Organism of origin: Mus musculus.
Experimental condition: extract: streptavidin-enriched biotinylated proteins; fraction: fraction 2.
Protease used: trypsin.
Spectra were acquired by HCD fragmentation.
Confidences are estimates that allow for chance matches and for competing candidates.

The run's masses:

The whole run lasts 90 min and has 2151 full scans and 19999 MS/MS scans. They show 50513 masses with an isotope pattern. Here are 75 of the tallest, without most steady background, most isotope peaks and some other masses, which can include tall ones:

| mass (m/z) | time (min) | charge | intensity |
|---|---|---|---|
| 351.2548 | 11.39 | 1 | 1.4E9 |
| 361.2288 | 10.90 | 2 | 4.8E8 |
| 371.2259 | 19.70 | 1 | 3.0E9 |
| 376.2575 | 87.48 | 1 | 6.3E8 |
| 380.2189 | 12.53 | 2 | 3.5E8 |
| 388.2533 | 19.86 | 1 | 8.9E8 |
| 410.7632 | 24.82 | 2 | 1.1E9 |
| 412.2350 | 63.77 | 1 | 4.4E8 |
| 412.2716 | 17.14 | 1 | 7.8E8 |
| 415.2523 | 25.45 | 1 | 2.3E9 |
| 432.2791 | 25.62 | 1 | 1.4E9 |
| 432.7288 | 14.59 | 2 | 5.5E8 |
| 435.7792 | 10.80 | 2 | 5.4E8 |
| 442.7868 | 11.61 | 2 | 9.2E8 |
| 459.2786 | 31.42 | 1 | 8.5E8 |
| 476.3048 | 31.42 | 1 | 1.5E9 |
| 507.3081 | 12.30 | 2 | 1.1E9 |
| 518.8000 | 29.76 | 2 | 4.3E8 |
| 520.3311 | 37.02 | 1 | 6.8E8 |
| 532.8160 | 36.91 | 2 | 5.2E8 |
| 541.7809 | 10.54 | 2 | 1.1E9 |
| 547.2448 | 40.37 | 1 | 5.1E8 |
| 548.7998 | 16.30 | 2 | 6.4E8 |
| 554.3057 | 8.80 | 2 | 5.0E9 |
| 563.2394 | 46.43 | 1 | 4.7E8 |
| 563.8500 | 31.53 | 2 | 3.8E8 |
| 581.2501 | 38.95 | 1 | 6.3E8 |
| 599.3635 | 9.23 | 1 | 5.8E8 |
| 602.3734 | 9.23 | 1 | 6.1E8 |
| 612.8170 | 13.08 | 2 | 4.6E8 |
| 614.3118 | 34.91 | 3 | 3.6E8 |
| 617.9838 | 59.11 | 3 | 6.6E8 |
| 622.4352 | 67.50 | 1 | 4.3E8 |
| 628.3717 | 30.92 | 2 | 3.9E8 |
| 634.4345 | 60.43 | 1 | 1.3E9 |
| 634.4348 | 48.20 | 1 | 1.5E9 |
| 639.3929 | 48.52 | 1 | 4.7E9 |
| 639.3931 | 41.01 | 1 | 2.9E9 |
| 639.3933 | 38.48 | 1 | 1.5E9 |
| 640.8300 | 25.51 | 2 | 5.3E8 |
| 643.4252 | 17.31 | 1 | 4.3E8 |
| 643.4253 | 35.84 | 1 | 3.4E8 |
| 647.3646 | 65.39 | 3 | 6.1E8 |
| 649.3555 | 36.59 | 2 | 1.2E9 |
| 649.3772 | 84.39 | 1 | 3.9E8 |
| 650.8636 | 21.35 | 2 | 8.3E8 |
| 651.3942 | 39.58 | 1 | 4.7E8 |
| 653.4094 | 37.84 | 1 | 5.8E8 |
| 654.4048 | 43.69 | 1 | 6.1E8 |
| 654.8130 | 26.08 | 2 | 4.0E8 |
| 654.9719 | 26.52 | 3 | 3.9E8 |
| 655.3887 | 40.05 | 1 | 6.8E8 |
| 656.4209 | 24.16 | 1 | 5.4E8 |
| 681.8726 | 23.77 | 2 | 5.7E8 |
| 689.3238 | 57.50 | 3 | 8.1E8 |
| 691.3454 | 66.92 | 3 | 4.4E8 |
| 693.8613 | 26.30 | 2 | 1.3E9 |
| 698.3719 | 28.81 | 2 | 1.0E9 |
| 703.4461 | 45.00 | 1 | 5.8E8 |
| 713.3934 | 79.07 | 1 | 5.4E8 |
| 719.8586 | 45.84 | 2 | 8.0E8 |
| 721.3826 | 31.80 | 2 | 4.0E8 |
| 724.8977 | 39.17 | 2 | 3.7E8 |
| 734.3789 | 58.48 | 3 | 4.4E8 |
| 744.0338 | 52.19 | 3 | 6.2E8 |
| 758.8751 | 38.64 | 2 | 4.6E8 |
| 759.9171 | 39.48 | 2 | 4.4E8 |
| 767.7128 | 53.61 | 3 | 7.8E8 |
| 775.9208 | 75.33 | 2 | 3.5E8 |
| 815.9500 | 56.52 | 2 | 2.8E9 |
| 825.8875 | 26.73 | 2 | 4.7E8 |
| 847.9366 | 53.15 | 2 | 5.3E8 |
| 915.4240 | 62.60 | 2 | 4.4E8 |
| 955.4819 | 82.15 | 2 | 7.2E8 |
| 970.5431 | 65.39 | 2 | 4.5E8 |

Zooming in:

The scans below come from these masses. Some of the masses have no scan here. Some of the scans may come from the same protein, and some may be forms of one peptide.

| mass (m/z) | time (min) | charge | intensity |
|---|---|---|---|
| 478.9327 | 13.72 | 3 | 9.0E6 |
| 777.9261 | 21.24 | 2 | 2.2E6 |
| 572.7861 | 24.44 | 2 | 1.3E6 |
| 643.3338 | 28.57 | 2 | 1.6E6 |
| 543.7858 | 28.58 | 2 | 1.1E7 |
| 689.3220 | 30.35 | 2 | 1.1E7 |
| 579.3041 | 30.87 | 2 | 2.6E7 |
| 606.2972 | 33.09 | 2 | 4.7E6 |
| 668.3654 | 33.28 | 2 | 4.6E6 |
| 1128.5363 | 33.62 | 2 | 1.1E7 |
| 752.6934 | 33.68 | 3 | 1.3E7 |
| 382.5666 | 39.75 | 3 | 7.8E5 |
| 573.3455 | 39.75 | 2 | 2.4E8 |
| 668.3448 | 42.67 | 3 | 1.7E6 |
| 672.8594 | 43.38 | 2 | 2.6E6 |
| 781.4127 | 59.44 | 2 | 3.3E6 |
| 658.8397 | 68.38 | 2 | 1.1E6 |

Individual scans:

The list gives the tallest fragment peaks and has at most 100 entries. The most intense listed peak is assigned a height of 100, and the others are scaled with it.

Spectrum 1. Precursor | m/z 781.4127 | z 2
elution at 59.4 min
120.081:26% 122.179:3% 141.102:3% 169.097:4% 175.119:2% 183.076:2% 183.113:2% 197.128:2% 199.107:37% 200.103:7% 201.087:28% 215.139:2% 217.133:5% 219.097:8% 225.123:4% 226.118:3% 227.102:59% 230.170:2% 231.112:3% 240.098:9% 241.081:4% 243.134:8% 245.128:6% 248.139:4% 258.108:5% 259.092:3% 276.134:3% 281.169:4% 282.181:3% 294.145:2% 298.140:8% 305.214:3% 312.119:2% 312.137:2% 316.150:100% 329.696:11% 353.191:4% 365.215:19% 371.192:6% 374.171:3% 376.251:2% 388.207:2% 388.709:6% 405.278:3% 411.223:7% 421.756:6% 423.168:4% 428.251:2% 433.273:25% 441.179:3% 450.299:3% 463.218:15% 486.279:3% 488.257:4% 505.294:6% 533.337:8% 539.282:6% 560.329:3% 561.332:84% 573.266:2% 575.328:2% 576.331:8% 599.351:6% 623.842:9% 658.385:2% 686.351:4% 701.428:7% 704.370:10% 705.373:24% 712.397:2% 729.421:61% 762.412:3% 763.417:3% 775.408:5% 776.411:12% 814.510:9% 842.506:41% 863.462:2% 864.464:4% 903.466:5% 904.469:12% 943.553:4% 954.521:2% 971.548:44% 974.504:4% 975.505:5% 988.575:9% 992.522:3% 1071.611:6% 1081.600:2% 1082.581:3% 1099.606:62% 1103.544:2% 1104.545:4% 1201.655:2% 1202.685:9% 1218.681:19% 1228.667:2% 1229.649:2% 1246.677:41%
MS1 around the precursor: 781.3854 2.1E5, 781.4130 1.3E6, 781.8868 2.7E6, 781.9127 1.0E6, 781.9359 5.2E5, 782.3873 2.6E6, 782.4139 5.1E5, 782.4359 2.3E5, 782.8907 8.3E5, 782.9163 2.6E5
Peaks accounted for: y2 +EA (219.097), y3 +P (316.150), y4 +F (463.218), b1 +[TMTpro]-Q (433.273), b2 +Q (561.332), b3 +P (658.385), b4 +A (729.421), b5 +L (842.506), b6 +E (971.548), b7 +Q (1099.606), b8 +F (1246.677), y2-H2O (201.087), y3-H2O (298.140), y5-H2O (573.266), b4-NH3 (712.397), b6-NH3 (954.521), b7-H2O (1081.600), b7-NH3 (1082.581), b8-H2O (1228.667), b8-NH3 (1229.649), a1 (405.278), a2 (533.337), a4 (701.428), a5 (814.510), a6 (943.553), a7 (1071.611), a8 (1218.681), int(PA-CO) (141.102), int(PA) (169.097), int(PE-CO) (199.107), int(LE-CO) (215.139), int(FP-CO) (217.133), int(LE-H2O) (225.123), int(QP) (226.118), int(PE) (227.102), int(EQ-H2O) (240.098), int(LE) (243.134), int(FP) (245.128), int(QF-CO) (248.139), int(EQ) (258.108), int(QF) (276.134), int(PAL) (282.181), int(LEQ) (371.192), int(FPE) (374.171), int(PALE) (411.223), int(PALEQ) (539.282), int(PALEQF) (686.351), imm F (120.081), whole tag (305.214)
Sequences that fit:
#1 [TMTpro]-QQPALEQFPEA (0.99)
Source protein: Band 4.1-like protein 3 (Epb41l3, Q9WV92)

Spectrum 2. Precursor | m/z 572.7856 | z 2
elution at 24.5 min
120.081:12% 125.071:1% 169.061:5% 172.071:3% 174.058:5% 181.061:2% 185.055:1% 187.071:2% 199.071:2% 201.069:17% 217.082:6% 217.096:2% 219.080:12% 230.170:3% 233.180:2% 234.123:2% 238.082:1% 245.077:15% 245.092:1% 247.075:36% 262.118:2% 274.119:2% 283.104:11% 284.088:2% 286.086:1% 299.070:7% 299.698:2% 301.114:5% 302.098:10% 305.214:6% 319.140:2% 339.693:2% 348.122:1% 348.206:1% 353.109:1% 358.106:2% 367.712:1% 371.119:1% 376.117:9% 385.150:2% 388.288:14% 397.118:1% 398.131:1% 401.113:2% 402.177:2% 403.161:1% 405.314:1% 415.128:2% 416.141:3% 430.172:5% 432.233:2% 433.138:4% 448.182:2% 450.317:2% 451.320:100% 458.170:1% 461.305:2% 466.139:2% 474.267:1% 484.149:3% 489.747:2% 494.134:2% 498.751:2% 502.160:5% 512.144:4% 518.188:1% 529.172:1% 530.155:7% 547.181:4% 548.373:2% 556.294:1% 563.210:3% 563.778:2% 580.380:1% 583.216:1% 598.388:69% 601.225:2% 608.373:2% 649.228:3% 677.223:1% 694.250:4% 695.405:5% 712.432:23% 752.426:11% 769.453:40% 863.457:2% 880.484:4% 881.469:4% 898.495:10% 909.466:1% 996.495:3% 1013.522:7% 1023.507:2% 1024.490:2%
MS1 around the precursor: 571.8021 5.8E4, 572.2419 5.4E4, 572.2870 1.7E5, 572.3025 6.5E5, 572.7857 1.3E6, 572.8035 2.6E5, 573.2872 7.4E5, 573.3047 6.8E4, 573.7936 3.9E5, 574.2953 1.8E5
Peaks accounted for: y1 +K[TMTpro] (451.320), y2 +F (598.388), y3 +N (712.432), y4 +G (769.453), y5 +E (898.495), y6 +D (1013.522), b2 +MD (247.075), b3 +E (376.117), b4 +G (433.138), b5 +N (547.181), b6 +F (694.250), y2-H2O (580.380), y3-NH3 (695.405), y4-NH3 (752.426), y5-H2O (880.484), y5-NH3 (881.469), y6-NH3 (996.495), y6-NH3 2+ (498.751), b3-H2O (358.106), b4-H2O (415.128), b5-H2O (529.172), b5-NH3 (530.155), b6-NH3 (677.223), a2 (219.080), a3 (348.122), precursor-H2O 2+ (563.778), int(EG-H2O) (169.061), int(GN) (172.071), int(EG) (187.071), int(DE-CO) (217.082), int(NF-CO) (234.123), int(DE) (245.077), int(NF) (262.118), int(EGN-H2O) (283.104), int(DEG-H2O) (284.088), int(EGN) (301.114), int(DEG) (302.098), int(GNF) (319.140), int(DEGN) (416.141), int(EGNF) (448.182), imm F (120.081), whole tag (305.214)
Sequences that fit:
#1 MDEGNFK[TMTpro] (0.99)
Source protein: Neural cell adhesion molecule 1 (Ncam1, P13595)

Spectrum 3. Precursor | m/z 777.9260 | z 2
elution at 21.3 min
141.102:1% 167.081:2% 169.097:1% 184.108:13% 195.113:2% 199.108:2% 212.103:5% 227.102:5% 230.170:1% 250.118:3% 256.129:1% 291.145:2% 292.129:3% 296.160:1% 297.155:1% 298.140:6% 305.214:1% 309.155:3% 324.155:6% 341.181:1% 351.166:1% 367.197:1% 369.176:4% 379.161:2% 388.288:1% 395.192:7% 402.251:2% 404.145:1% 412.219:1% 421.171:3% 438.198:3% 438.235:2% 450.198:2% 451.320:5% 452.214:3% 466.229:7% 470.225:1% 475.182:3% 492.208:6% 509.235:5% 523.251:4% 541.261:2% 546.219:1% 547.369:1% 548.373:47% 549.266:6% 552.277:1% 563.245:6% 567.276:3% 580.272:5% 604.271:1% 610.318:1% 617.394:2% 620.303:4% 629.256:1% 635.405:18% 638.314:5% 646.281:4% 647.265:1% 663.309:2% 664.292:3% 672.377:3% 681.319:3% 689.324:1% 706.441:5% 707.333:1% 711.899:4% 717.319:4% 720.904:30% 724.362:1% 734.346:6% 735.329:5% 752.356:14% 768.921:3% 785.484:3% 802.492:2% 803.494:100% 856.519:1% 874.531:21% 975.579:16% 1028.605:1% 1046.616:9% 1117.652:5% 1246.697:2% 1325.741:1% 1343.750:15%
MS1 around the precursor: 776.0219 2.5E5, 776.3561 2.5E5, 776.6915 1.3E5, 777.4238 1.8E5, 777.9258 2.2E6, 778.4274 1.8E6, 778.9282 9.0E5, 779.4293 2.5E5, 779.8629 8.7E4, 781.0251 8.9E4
Peaks accounted for: y1 +K[TMTpro] (451.320), y2 +P (548.373), y3 +S (635.405), y4 +A (706.441), y5 +P (803.494), y6 +A (874.531), y7 +T (975.579), y8 +A (1046.616), y9 +A (1117.652), y10 +E (1246.697), y11 +P (1343.750), y11 2+ (672.377), y12 2+ +P (720.904), b2 +NP (212.103), b3 +P (309.155), b4 +E (438.198), b5 +A (509.235), b6 +A (580.272), b7 +T (681.319), b8 +A (752.356), y3-H2O (617.394), y5-H2O (785.484), y6-H2O (856.519), y8-H2O (1028.605), y11-H2O (1325.741), y12-H2O 2+ (711.899), b3-H2O (291.145), b3-NH3 (292.129), b4-NH3 (421.171), b5-NH3 (492.208), b6-NH3 (563.245), b7-H2O (663.309), b7-NH3 (664.292), b8-H2O (734.346), b8-NH3 (735.329), a2 (184.108), a6 (552.277), a8 (724.362), precursor-H2O 2+ (768.921), int(AP-CO) (141.102), int(AP) (169.097), int(PP) (195.113), int(PE-CO) (199.108), int(PE) (227.102), int(PAS) (256.129), int(PEA) (298.140), int(PPE) (324.155), int(ATAP) (341.181), int(PEAA) (369.176), int(PPEA) (395.192), int(PPEAA) (466.229), int(PEAAT) (470.225), int(PEAATA) (541.261), int(PPEAAT) (567.276), whole tag (305.214)
Sequences that fit:
#1 NPPEAATAPASPK[TMTpro] (0.99)
Source protein: Neural cell adhesion molecule 1 (Ncam1, P13595)

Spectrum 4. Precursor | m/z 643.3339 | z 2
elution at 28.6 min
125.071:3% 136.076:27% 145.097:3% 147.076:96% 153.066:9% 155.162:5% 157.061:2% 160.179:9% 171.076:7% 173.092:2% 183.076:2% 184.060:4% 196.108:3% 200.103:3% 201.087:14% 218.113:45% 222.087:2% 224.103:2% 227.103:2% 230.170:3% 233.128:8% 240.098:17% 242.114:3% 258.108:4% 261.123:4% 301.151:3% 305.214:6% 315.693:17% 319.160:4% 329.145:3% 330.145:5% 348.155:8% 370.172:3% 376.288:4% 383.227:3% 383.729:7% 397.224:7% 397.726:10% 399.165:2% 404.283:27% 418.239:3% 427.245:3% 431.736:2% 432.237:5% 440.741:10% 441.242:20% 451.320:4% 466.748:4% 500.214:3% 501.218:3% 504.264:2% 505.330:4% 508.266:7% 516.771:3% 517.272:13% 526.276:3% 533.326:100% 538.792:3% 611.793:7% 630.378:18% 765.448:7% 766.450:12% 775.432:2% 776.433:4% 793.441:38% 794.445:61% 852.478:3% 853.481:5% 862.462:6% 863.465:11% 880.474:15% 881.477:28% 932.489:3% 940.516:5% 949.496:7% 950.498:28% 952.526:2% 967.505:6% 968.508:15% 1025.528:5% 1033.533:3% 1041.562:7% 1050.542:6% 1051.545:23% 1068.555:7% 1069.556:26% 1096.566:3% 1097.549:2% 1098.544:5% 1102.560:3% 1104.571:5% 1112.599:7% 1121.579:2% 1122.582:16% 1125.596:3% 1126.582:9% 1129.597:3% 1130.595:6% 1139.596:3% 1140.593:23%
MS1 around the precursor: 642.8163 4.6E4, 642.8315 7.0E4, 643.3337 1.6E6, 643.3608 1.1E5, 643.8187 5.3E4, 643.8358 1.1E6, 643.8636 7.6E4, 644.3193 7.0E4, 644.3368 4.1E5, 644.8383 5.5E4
Peaks accounted for: y1 +Q (147.076), y2 +A (218.113), y3 +T (319.160), b1 +[TMTpro]-V (404.283), b2 +E (533.326), b3 +P (630.378), b4 +Y (793.441), b5 +S (880.474), b6 +S (967.505), b7 +T (1068.555), b8 +A (1139.596), y2-H2O (200.103), y2-NH3 (201.087), y3-H2O (301.151), b4-H2O (775.432), b5-H2O (862.462), b6-H2O (949.496), b7-H2O (1050.542), b8-H2O (1121.579), a1 (376.288), a2 (505.330), a4 (765.448), a5 (852.478), int(TA-CO) (145.097), int(TA) (173.092), int(EP) (227.103), int(PY-CO) (233.128), int(PY) (261.123), int(PYS-H2O) (330.145), int(PYS) (348.155), imm Y (136.076), whole tag (305.214)
Sequences that fit:
#1 [TMTpro]-VEPYSSTAQ (0.99)
Source protein: Neural cell adhesion molecule 1 (Ncam1, P13595)

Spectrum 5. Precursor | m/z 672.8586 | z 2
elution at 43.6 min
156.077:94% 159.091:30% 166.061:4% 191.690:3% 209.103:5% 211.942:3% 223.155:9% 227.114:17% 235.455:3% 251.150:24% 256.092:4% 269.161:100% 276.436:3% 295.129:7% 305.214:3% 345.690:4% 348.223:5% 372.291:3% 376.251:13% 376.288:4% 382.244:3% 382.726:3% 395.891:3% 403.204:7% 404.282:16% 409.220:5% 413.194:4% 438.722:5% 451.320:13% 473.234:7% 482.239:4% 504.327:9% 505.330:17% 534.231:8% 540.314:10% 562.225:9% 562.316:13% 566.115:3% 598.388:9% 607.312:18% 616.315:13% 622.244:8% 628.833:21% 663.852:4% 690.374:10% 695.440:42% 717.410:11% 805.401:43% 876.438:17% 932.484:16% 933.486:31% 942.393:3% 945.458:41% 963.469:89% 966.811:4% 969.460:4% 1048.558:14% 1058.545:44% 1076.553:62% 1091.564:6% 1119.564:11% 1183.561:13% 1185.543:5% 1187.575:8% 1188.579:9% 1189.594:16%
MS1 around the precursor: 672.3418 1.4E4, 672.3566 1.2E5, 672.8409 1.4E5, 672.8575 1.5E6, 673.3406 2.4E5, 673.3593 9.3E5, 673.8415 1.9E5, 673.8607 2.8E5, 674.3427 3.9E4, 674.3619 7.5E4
Peaks accounted for: y2 +HL (269.161), y3 +I (382.244), y5 +AS (540.314), y9 (969.460), b1 +[TMTpro]-A (376.251), b3 +GE (562.316), b4 +Q (690.374), b5 +D (805.401), b6 +A (876.438), b7 +S (963.469), b8 +I (1076.553), b9 2+ +H (607.312), y2-H2O (251.150), b7-H2O (945.458), b8-H2O (1058.545), a8 (1048.558), precursor-H2O 2+ (663.852), int(ASIH) (409.220), whole tag (305.214)
Sequences that fit:
#1 [TMTpro]-AGEQDASIHL (0.99)
Source protein: Neural cell adhesion molecule 1 (Ncam1, P13595)

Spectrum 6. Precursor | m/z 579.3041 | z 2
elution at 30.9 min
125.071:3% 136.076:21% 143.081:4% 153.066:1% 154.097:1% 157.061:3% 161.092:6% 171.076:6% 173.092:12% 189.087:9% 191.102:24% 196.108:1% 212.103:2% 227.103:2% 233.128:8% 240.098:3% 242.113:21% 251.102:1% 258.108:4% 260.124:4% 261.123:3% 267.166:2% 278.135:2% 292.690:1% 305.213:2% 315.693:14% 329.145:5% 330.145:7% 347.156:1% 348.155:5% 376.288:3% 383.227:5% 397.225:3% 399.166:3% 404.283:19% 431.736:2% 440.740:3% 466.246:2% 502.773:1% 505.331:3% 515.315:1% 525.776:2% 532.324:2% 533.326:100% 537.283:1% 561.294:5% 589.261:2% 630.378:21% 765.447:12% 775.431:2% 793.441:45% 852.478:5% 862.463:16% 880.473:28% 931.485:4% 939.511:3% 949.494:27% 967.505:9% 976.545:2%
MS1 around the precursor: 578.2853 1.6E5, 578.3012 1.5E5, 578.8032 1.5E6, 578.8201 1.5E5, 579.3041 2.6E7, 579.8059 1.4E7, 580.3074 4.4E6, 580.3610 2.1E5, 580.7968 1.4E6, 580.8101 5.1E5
Relative to scan 4, the neutral mass is about 128.06 Da lighter. Recurring here: that scan's b1, b2, b3, b4, b5 and b6. Shifted by that mass: that scan's y3 to 191.102 (y2 here).
Peaks accounted for: y2 +TA (191.102), y3 +S (278.135), b1 +[TMTpro]-V (404.283), b2 +E (533.326), b3 +P (630.378), b4 +Y (793.441), b5 +S (880.473), b6 +S (967.505), y2-H2O (173.092), y3-H2O (260.124), y4-H2O (347.156), b2-H2O (515.315), b4-H2O (775.431), b5-H2O (862.463), b6-H2O (949.494), a1 (376.288), a2 (505.331), a4 (765.447), a5 (852.478), a6 (939.511), int(ST-CO) (161.092), int(ST-H2O) (171.076), int(ST) (189.087), int(EP) (227.103), int(PY-CO) (233.128), int(YS) (251.102), int(PY) (261.123), int(PYS-H2O) (330.145), int(PYS) (348.155), imm Y (136.076), whole tag (305.213)
Sequences that fit:
#1 [TMTpro]-VEPYSSTA (0.99)
Source protein: Neural cell adhesion molecule 1 (Ncam1, P13595)

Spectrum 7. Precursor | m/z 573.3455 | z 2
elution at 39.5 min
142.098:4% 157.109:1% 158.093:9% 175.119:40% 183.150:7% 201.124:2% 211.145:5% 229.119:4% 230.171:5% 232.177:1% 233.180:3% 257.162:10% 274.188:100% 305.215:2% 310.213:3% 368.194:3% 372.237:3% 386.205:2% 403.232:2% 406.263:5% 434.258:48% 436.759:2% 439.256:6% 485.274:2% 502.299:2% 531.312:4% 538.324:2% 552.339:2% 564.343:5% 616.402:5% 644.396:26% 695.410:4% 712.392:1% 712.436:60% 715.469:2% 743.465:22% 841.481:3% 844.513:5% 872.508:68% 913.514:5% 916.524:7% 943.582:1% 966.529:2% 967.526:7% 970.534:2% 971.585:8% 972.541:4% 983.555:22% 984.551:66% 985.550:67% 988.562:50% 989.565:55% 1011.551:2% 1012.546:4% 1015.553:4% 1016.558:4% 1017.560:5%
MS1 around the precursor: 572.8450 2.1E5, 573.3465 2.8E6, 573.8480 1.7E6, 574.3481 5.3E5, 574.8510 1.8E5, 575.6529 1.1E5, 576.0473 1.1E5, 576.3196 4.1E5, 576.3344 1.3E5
Peaks accounted for: y1 +R (175.119), y2 +V (274.188), y3 +E (403.232), y4 +V (502.299), y6 +PI (712.436), b1 +[TMTpro]-E (434.258), b2 +P (531.312), b3 +I (644.396), b4 +V (743.465), b5 +E (872.508), b6 +V (971.585), y1-H2O (157.109), y1-NH3 (158.093), y2-NH3 (257.162), y3-NH3 (386.205), y4-NH3 (485.274), y6-NH3 (695.410), a1 (406.263), a3 (616.402), a4 (715.469), a5 (844.513), a6 (943.582), precursor-H2O 2+ (564.343), int(PI-CO) (183.150), int(VE-CO) (201.124), int(PI) (211.145), int(VE) (229.119), int(PIV) (310.213), int(PIVE) (439.256), int(PIVEV) (538.324), whole tag (305.215)
Sequences that fit:
#1 [TMTpro]-EPIVEVR (0.99)
Source protein: Neural cell adhesion molecule 1 (Ncam1, P13595)

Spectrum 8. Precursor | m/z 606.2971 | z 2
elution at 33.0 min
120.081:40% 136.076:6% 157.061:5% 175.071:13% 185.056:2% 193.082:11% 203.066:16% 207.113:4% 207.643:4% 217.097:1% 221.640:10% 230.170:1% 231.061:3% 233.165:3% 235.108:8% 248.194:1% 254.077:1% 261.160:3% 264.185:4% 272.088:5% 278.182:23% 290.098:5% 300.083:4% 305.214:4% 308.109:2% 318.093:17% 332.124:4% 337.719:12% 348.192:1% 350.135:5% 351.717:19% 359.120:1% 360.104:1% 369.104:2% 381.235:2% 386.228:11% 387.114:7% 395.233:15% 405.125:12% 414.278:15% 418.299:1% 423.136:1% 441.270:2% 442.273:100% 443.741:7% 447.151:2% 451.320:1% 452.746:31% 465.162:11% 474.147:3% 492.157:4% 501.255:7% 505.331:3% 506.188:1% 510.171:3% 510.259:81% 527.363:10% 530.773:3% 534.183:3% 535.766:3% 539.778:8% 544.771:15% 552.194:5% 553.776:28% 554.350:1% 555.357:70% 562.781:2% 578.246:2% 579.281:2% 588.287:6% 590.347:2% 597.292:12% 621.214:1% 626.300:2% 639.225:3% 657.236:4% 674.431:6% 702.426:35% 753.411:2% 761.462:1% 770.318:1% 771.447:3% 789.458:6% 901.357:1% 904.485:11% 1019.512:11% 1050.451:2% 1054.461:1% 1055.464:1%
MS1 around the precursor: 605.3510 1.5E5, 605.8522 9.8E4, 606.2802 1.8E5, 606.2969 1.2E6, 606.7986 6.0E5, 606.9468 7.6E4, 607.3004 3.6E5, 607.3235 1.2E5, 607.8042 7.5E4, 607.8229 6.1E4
Peaks accounted for: y2 +SS (193.082), y3 +D (308.109), y4 +D (423.136), y5 +S (510.171), y6 +F (657.236), y7 +I (770.318), b1 +[TMTpro]-H (442.273), b2 +I (555.357), b3 +F (702.426), b4 +S (789.458), b4 2+ (395.233), b5 +D (904.485), b5 2+ (452.746), b6 +D (1019.512), b6 2+ (510.259), b7 2+ +S (553.776), y2-H2O (175.071), y3-H2O (290.098), y4-H2O (405.125), y5-H2O (492.157), y6-H2O (639.225), b4-H2O (771.447), b4-H2O 2+ (386.228), b5-H2O 2+ (443.741), b6-H2O 2+ (501.255), b7-H2O 2+ (544.771), a1 (414.278), a2 (527.363), a3 (674.431), a4 (761.462), precursor-H2O 2+ (597.292), int(SD-H2O) (185.056), int(SD) (203.066), int(FS-CO) (207.113), int(FS-H2O) (217.097), int(DD) (231.061), int(IF-CO) (233.165), int(FS) (235.108), int(IF) (261.160), int(SDD-H2O) (300.083), int(SDD) (318.093), int(FSD-H2O) (332.124), int(IFS) (348.192), int(FSD) (350.135), int(FSDD) (465.162), imm F (120.081), whole tag (305.214)
Sequences that fit:
#1 [TMTpro]-HIFSDDSS (0.99)
Source protein: Neural cell adhesion molecule 1 (Ncam1, P13595)

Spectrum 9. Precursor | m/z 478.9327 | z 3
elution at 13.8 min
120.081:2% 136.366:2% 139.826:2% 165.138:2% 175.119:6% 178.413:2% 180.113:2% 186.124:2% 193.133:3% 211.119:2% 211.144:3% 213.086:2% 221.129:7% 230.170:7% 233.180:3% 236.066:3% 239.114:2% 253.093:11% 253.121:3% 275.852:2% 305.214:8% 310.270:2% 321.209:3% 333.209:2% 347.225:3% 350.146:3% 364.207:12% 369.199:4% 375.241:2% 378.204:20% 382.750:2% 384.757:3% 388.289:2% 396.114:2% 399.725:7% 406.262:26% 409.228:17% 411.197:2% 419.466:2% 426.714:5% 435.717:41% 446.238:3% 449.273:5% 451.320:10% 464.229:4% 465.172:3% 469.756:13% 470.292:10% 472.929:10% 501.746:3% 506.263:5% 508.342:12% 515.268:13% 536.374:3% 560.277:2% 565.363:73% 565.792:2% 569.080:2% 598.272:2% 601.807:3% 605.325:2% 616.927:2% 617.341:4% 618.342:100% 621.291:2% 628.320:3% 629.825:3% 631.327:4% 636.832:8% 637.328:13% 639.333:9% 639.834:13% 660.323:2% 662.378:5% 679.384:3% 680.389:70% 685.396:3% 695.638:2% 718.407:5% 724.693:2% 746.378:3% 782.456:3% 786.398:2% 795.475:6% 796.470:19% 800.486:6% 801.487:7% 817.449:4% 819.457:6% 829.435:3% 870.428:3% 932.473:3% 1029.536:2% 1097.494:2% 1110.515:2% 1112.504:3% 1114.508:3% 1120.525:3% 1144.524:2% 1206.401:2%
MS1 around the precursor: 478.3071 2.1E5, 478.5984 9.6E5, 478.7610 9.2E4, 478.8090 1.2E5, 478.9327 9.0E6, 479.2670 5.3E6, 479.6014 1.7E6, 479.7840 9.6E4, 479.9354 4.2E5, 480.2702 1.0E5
Peaks accounted for: y1 +K[TMTpro] (451.320), y2 +G (508.342), y3 +G (565.363), y4 +D (680.389), y5 +H (817.449), y5 2+ (409.228), y6 +N[Deamidated] (932.473), y7 +P (1029.536), y7 2+ (515.268), b1 +[TMTpro]-T (406.262), b3 +PN[Deamidated] (618.342), b4 2+ +H (378.204), b5 +D (870.428), b5 2+ (435.717), b6 2+ +G (464.229), y4-H2O (662.378), y7-H2O 2+ (506.263), b4-H2O 2+ (369.199), b5-H2O 2+ (426.714), precursor-H2O 3+ (472.929), int(PN[Deamidated]) (213.086), int(N[Deamidated]H) (253.093), int(PN[Deamidated]H) (350.146), int(PN[Deamidated]HD) (465.172), whole tag (305.214)
Sequences that fit:
#1 [TMTpro]-TPN[Deamidated]HDGGK[TMTpro] (0.99)
Source protein: Neural cell adhesion molecule 1 (Ncam1, P13595)

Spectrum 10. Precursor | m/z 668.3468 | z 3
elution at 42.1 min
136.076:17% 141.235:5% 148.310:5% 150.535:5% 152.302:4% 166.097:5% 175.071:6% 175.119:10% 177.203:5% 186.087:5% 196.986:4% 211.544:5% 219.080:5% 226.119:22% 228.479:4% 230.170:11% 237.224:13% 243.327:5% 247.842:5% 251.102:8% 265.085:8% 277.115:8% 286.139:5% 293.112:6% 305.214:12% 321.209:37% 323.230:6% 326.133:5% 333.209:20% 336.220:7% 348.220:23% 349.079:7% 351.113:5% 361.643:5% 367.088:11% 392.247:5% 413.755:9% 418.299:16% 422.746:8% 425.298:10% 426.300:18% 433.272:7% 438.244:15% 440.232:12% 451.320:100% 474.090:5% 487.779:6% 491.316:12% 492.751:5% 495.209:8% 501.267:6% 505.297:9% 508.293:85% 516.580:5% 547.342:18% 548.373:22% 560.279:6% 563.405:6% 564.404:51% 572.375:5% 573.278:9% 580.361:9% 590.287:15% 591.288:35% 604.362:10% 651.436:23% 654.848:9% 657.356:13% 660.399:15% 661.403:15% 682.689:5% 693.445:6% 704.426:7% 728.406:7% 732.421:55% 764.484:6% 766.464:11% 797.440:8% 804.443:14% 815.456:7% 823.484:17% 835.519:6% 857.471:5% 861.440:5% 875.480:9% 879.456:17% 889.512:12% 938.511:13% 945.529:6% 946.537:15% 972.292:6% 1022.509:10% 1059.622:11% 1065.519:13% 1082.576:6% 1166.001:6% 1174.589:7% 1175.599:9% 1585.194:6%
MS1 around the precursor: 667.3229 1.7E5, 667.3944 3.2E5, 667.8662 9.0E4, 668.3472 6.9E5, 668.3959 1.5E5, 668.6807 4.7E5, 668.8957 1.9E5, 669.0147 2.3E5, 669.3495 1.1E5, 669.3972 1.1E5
Peaks accounted for: y1 +K[TMTpro] (451.320), y2 +I (564.404), y3 +S (651.436), y4 +N[Deamidated] (766.464), y5 +G (823.484), y6 +D (938.511), b1 +[TMTpro]-L (418.299), b2 +E (547.342), b3 +G (604.362), b4 +Q (732.421), b5 +M[Oxidation] (879.456), b7 +GE (1065.519), b5-CH4SO (815.456), b5-H2O (861.440), a4 (704.426), whole tag (305.214)
Sequences that fit:
#1 [TMTpro]-LEGQM[Oxidation]GEDGN[Deamidated]SIK[TMTpro] (0.99)
Source protein: Neural cell adhesion molecule 1 (Ncam1, P13595)

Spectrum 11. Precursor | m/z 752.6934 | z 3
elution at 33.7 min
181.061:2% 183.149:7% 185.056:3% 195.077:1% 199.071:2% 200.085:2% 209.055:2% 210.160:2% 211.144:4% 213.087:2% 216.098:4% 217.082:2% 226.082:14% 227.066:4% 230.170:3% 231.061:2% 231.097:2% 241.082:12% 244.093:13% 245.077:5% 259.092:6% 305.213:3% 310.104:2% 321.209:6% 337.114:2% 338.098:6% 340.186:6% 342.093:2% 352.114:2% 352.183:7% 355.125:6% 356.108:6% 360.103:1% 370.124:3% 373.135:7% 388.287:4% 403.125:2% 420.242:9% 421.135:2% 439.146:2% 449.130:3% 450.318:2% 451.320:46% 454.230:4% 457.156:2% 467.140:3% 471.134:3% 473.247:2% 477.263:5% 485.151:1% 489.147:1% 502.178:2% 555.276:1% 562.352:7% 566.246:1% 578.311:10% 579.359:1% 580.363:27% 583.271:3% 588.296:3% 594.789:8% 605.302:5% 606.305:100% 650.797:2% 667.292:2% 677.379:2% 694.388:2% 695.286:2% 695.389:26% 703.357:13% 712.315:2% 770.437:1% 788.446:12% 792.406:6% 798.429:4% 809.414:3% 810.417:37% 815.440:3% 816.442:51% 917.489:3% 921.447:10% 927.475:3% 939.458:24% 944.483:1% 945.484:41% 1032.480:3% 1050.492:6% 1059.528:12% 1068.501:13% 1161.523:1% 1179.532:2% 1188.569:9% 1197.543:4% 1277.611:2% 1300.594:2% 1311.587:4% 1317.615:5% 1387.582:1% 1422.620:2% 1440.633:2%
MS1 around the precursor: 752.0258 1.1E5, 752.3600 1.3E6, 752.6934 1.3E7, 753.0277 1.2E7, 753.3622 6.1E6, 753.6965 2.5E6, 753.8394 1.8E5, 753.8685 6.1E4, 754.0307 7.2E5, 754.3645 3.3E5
Peaks accounted for: y1 +K[TMTpro] (451.320), y2 +E (580.363), y3 +D (695.389), y4 +D (810.417), y5 +E (939.458), y6 +E (1068.501), y7 +E (1197.543), y8 +N (1311.587), y9 +E (1440.633), b1 +[TMTpro]-D (420.242), b2 +G (477.263), b3 +E (606.305), b4 +P (703.357), b5 +I (816.442), b6 +E (945.484), b7 +N (1059.528), b8 +E (1188.569), b9 +E (1317.615), y2-H2O (562.352), y3-H2O (677.379), y4-H2O (792.406), y5-H2O (921.447), y6-H2O (1050.492), y7-H2O (1179.532), y9-H2O (1422.620), b3-H2O (588.296), b5-H2O (798.429), b6-H2O (927.475), b9-NH3 (1300.594), a3 (578.311), a5 (788.446), a6 (917.489), int(PI-CO) (183.149), int(PI) (211.144), int(EN-CO) (216.098), int(ED-CO) (217.082), int(EN-H2O) (226.082), int(ED-H2O) (227.066), int(DD) (231.061), int(EE-CO) (231.097), int(EE-H2O) (241.082), int(EN) (244.093), int(ED) (245.077), int(EE) (259.092), int(EPI) (340.186), int(EDD-H2O) (342.093), int(ENE-H2O) (355.125), int(EDD) (360.103), int(ENE) (373.135), int(PIEN) (454.230), int(EEDD) (489.147), int(ENEE) (502.178), int(PIENE) (583.271), int(PIENEE) (712.315), whole tag (305.213)
Sequences that fit:
#1 [TMTpro]-DGEPIENEEEDDEK[TMTpro] (0.99)
Source protein: Neural cell adhesion molecule 1 (Ncam1, P13595)

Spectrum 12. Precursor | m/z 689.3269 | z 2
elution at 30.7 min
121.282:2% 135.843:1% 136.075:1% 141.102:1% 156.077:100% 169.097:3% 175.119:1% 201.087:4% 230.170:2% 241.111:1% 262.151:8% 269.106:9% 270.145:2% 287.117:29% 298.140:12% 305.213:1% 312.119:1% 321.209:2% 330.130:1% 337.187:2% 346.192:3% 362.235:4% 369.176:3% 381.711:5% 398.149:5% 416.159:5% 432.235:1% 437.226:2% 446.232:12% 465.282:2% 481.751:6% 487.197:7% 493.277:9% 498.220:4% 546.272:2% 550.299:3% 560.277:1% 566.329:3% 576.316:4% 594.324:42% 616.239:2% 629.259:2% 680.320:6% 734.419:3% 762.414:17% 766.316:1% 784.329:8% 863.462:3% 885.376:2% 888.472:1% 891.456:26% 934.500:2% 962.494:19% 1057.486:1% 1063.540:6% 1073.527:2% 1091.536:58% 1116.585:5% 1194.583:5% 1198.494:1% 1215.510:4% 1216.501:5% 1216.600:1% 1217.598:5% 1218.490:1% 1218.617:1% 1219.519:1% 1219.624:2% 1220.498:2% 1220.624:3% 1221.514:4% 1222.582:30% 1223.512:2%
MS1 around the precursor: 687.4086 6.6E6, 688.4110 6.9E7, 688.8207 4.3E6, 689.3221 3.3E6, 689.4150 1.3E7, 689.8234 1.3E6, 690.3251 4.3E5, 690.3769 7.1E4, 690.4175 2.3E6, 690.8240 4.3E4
Peaks accounted for: y1 +H (156.077), y2 +M (287.117), y3 +E (416.159), y4 +A (487.197), y5 +E (616.239), y7 +PA (784.329), y8 +T (885.376), b1 +[TMTpro]-G (362.235), b2 +M (493.277), b3 +T (594.324), b5 +PA (762.414), b6 +E (891.456), b7 +A (962.494), b8 +E (1091.536), b9 +M (1222.582), y2-H2O (269.106), y3-H2O (398.149), y7-H2O (766.316), b3-H2O (576.316), b8-H2O (1073.527), a2 (465.282), a3 (566.329), a5 (734.419), a6 (863.462), a7 (934.500), a8 (1063.540), a9 (1194.583), precursor-H2O 2+ (680.320), int(PA-CO) (141.102), int(PA) (169.097), int(AE) (201.087), int(TPA) (270.145), int(PAE) (298.140), int(EAE-H2O) (312.119), int(EAE) (330.130), int(PAEA) (369.176), int(PAEAE) (498.220), int(PAEAEM) (629.259), whole tag (305.213)
Sequences that fit:
#1 [TMTpro]-GMTPAEAEMH (0.99)
Source protein: Band 4.1-like protein 3 (Epb41l3, Q9WV92)

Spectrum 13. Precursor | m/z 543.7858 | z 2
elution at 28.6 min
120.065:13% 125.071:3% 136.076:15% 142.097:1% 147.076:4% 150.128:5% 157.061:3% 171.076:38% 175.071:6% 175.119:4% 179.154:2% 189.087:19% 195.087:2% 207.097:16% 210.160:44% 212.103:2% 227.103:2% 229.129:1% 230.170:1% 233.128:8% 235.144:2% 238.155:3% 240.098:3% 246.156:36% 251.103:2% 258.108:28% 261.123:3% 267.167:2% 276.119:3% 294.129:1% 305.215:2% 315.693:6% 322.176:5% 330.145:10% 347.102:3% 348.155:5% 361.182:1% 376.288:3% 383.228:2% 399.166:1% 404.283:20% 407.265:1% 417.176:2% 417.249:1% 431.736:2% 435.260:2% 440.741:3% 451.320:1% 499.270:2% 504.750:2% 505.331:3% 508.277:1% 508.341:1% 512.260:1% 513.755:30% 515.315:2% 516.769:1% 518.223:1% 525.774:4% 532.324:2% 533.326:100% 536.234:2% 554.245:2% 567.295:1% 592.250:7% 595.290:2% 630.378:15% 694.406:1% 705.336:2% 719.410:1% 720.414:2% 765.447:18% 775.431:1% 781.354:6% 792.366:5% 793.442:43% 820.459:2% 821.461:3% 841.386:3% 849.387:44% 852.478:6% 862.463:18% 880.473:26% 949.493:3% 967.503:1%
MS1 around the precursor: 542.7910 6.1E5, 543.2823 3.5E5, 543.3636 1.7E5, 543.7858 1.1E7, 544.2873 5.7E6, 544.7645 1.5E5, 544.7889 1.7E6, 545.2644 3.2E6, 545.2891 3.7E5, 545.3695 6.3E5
Relative to scan 6, the neutral mass is about 71.04 Da lighter. The peaks in common include scan 6's b1, b2, b3, b4, b5 and b6. Shifted by that mass: scan 6's y2 to 120.065 (y1 here), y3 to 207.097 (y2 here).
Peaks accounted for: y1 +T (120.065), y2 +S (207.097), y3 +S (294.129), y5 +PY (554.245), b1 +[TMTpro]-V (404.283), b2 +E (533.326), b3 +P (630.378), b4 +Y (793.442), b5 +S (880.473), b6 +S (967.503), y2-H2O (189.087), y3-H2O (276.119), y5-H2O (536.234), b2-H2O (515.315), b4-H2O (775.431), b5-H2O (862.463), b6-H2O (949.493), a1 (376.288), a2 (505.331), a4 (765.447), a5 (852.478), int(SS-CO) (147.076), int(SS-H2O) (157.061), int(SS) (175.071), int(EP) (227.103), int(PY-CO) (233.128), int(YS) (251.103), int(PY) (261.123), int(PYS-H2O) (330.145), int(PYS) (348.155), imm Y (136.076), whole tag (305.215)
Sequences that fit:
#1 [TMTpro]-VEPYSST (0.99)
Source protein: Neural cell adhesion molecule 1 (Ncam1, P13595)

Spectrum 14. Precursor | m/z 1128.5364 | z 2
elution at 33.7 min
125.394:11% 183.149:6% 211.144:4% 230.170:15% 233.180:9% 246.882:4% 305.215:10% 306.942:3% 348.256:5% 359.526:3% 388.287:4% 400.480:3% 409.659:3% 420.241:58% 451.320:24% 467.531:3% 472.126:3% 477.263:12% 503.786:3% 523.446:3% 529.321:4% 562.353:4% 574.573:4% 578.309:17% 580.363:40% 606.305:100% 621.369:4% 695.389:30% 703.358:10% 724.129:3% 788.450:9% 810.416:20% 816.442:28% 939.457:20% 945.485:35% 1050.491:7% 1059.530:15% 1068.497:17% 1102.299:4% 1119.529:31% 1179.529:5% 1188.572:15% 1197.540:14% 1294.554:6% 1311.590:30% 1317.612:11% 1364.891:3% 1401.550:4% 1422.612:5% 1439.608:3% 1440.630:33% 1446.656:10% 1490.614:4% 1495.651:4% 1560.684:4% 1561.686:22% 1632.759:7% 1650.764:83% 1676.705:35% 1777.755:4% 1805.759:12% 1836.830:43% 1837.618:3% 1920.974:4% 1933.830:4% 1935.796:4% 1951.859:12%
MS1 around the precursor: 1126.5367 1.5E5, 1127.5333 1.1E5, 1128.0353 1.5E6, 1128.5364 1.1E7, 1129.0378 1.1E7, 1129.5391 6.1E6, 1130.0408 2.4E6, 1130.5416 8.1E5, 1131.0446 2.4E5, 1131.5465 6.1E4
Same neutral mass as scan 11, in a different charge state and at about the same time. Recurring here: scan 11's y2, y3, y4, y5, y6, y7, y8 and y9.
Peaks accounted for: y1 +K[TMTpro] (451.320), y2 +E (580.363), y3 +D (695.389), y4 +D (810.416), y5 +E (939.457), y6 +E (1068.497), y7 +E (1197.540), y8 +N (1311.590), y9 +E (1440.630), y11 +PI (1650.764), y13 +GE (1836.830), b1 +[TMTpro]-D (420.241), b2 +G (477.263), b3 +E (606.305), b4 +P (703.358), b5 +I (816.442), b6 +E (945.485), b7 +N (1059.530), b8 +E (1188.572), b9 +E (1317.612), b10 +E (1446.656), b11 +D (1561.686), b12 +D (1676.705), b13 +E (1805.759), y2-H2O (562.353), y6-H2O (1050.491), y7-H2O (1179.529), y8-NH3 (1294.554), y9-H2O (1422.612), y11-H2O (1632.759), a3 (578.309), a5 (788.450), a13 (1777.755), precursor-H2O 2+ (1119.529), int(PI-CO) (183.149), int(PI) (211.144), whole tag (305.215)
Sequences that fit:
#1 [TMTpro]-DGEPIENEEEDDEK[TMTpro] (0.99)
Source protein: Neural cell adhesion molecule 1 (Ncam1, P13595)

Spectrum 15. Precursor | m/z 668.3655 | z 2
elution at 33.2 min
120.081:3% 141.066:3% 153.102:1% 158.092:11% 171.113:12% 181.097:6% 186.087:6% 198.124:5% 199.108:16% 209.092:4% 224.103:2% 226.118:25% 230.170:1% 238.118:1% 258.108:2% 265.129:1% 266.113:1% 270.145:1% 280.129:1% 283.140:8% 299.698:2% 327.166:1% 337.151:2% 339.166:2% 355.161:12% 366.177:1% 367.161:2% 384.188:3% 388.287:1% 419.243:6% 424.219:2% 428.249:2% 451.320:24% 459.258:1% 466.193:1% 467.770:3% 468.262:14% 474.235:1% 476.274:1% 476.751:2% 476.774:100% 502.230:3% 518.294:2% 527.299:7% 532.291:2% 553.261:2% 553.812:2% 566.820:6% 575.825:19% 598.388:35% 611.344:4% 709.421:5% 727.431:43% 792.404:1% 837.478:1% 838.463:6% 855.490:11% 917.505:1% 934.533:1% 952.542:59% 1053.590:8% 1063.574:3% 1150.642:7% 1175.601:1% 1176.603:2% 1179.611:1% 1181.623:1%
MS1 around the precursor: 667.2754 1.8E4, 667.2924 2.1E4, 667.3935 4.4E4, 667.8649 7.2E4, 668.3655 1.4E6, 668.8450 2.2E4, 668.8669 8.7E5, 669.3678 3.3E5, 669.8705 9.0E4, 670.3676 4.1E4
Peaks accounted for: y1 +K[TMTpro] (451.320), y2 +F (598.388), y3 +E (727.431), y4 +Q (855.490), y4 2+ (428.249), y5 +P (952.542), y5 2+ (476.774), y6 +T (1053.590), y6 2+ (527.299), y7 +P (1150.642), y7 2+ (575.825), y8 2+ +A (611.344), b2 +NA (186.087), b3 +P (283.140), b4 +T (384.188), y3-H2O (709.421), y4-H2O (837.478), y4-NH3 (838.463), y4-H2O 2+ (419.243), y5-H2O (934.533), y5-H2O 2+ (467.770), y5-NH3 2+ (468.262), y6-H2O 2+ (518.294), y7-H2O 2+ (566.820), b3-H2O (265.129), b3-NH3 (266.113), b4-H2O (366.177), b4-NH3 (367.161), a2 (158.092), int(PT-CO) (171.113), int(PT-H2O) (181.097), int(PQ-CO) (198.124), int(PT) (199.108), int(PQ) (226.118), int(QE) (258.108), int(APT) (270.145), int(TPQ) (327.166), int(PQE-H2O) (337.151), int(PQE) (355.161), int(PTPQ) (424.219), int(PQEF) (502.230), int(PTPQE) (553.261), imm F (120.081)
Sequences that fit:
#1 NAPTPQEFK[TMTpro] (0.99)
Source protein: Neural cell adhesion molecule 1 (Ncam1, P13595)

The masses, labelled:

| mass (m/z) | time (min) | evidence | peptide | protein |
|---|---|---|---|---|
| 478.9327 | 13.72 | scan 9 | [TMTpro]-TPN[Deamidated]HDGGK[TMTpro] | Ncam1 |
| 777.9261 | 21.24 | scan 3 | NPPEAATAPASPK[TMTpro] | Ncam1 |
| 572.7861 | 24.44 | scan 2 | MDEGNFK[TMTpro] | Ncam1 |
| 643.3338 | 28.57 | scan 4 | [TMTpro]-VEPYSSTAQ | Ncam1 |
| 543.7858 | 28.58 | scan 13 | [TMTpro]-VEPYSST | Ncam1 |
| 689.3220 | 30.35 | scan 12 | [TMTpro]-GMTPAEAEMH | Epb41l3 |
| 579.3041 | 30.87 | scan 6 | [TMTpro]-VEPYSSTA | Ncam1 |
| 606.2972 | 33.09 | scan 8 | [TMTpro]-HIFSDDSS | Ncam1 |
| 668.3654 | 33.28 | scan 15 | NAPTPQEFK[TMTpro] | Ncam1 |
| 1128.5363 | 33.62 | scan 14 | [TMTpro]-DGEPIENEEEDDEK[TMTpro] | Ncam1 |
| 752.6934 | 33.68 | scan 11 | [TMTpro]-DGEPIENEEEDDEK[TMTpro] | Ncam1 |
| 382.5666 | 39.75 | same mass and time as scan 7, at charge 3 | [TMTpro]-EPIVEVR | Ncam1 |
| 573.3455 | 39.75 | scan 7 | [TMTpro]-EPIVEVR | Ncam1 |
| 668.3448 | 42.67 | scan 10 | [TMTpro]-LEGQM[Oxidation]GEDGN[Deamidated]SIK[TMTpro] | Ncam1 |
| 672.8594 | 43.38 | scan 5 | [TMTpro]-AGEQDASIHL | Ncam1 |
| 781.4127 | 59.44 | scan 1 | [TMTpro]-QQPALEQFPEA | Epb41l3 |
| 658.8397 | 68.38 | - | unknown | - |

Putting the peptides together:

- Scans 1 and 12: 2 peptides of Band 4.1-like protein 3 (Epb41l3, Q9WV92). These scans cover residues 49-59 and 284-293 of its 929 residues.
- Scans 2, 3, 4, 5, 6, 7, 8, 9, 10, 11, 13, 14 and 15: 12 peptides of Neural cell adhesion molecule 1 (Ncam1, P13595). These scans cover residues 122-130, 250-271, 294-303, 509-517, 607-619, 776-782, 788-795, 995-1007 and 1023-1029 of its 1115 residues.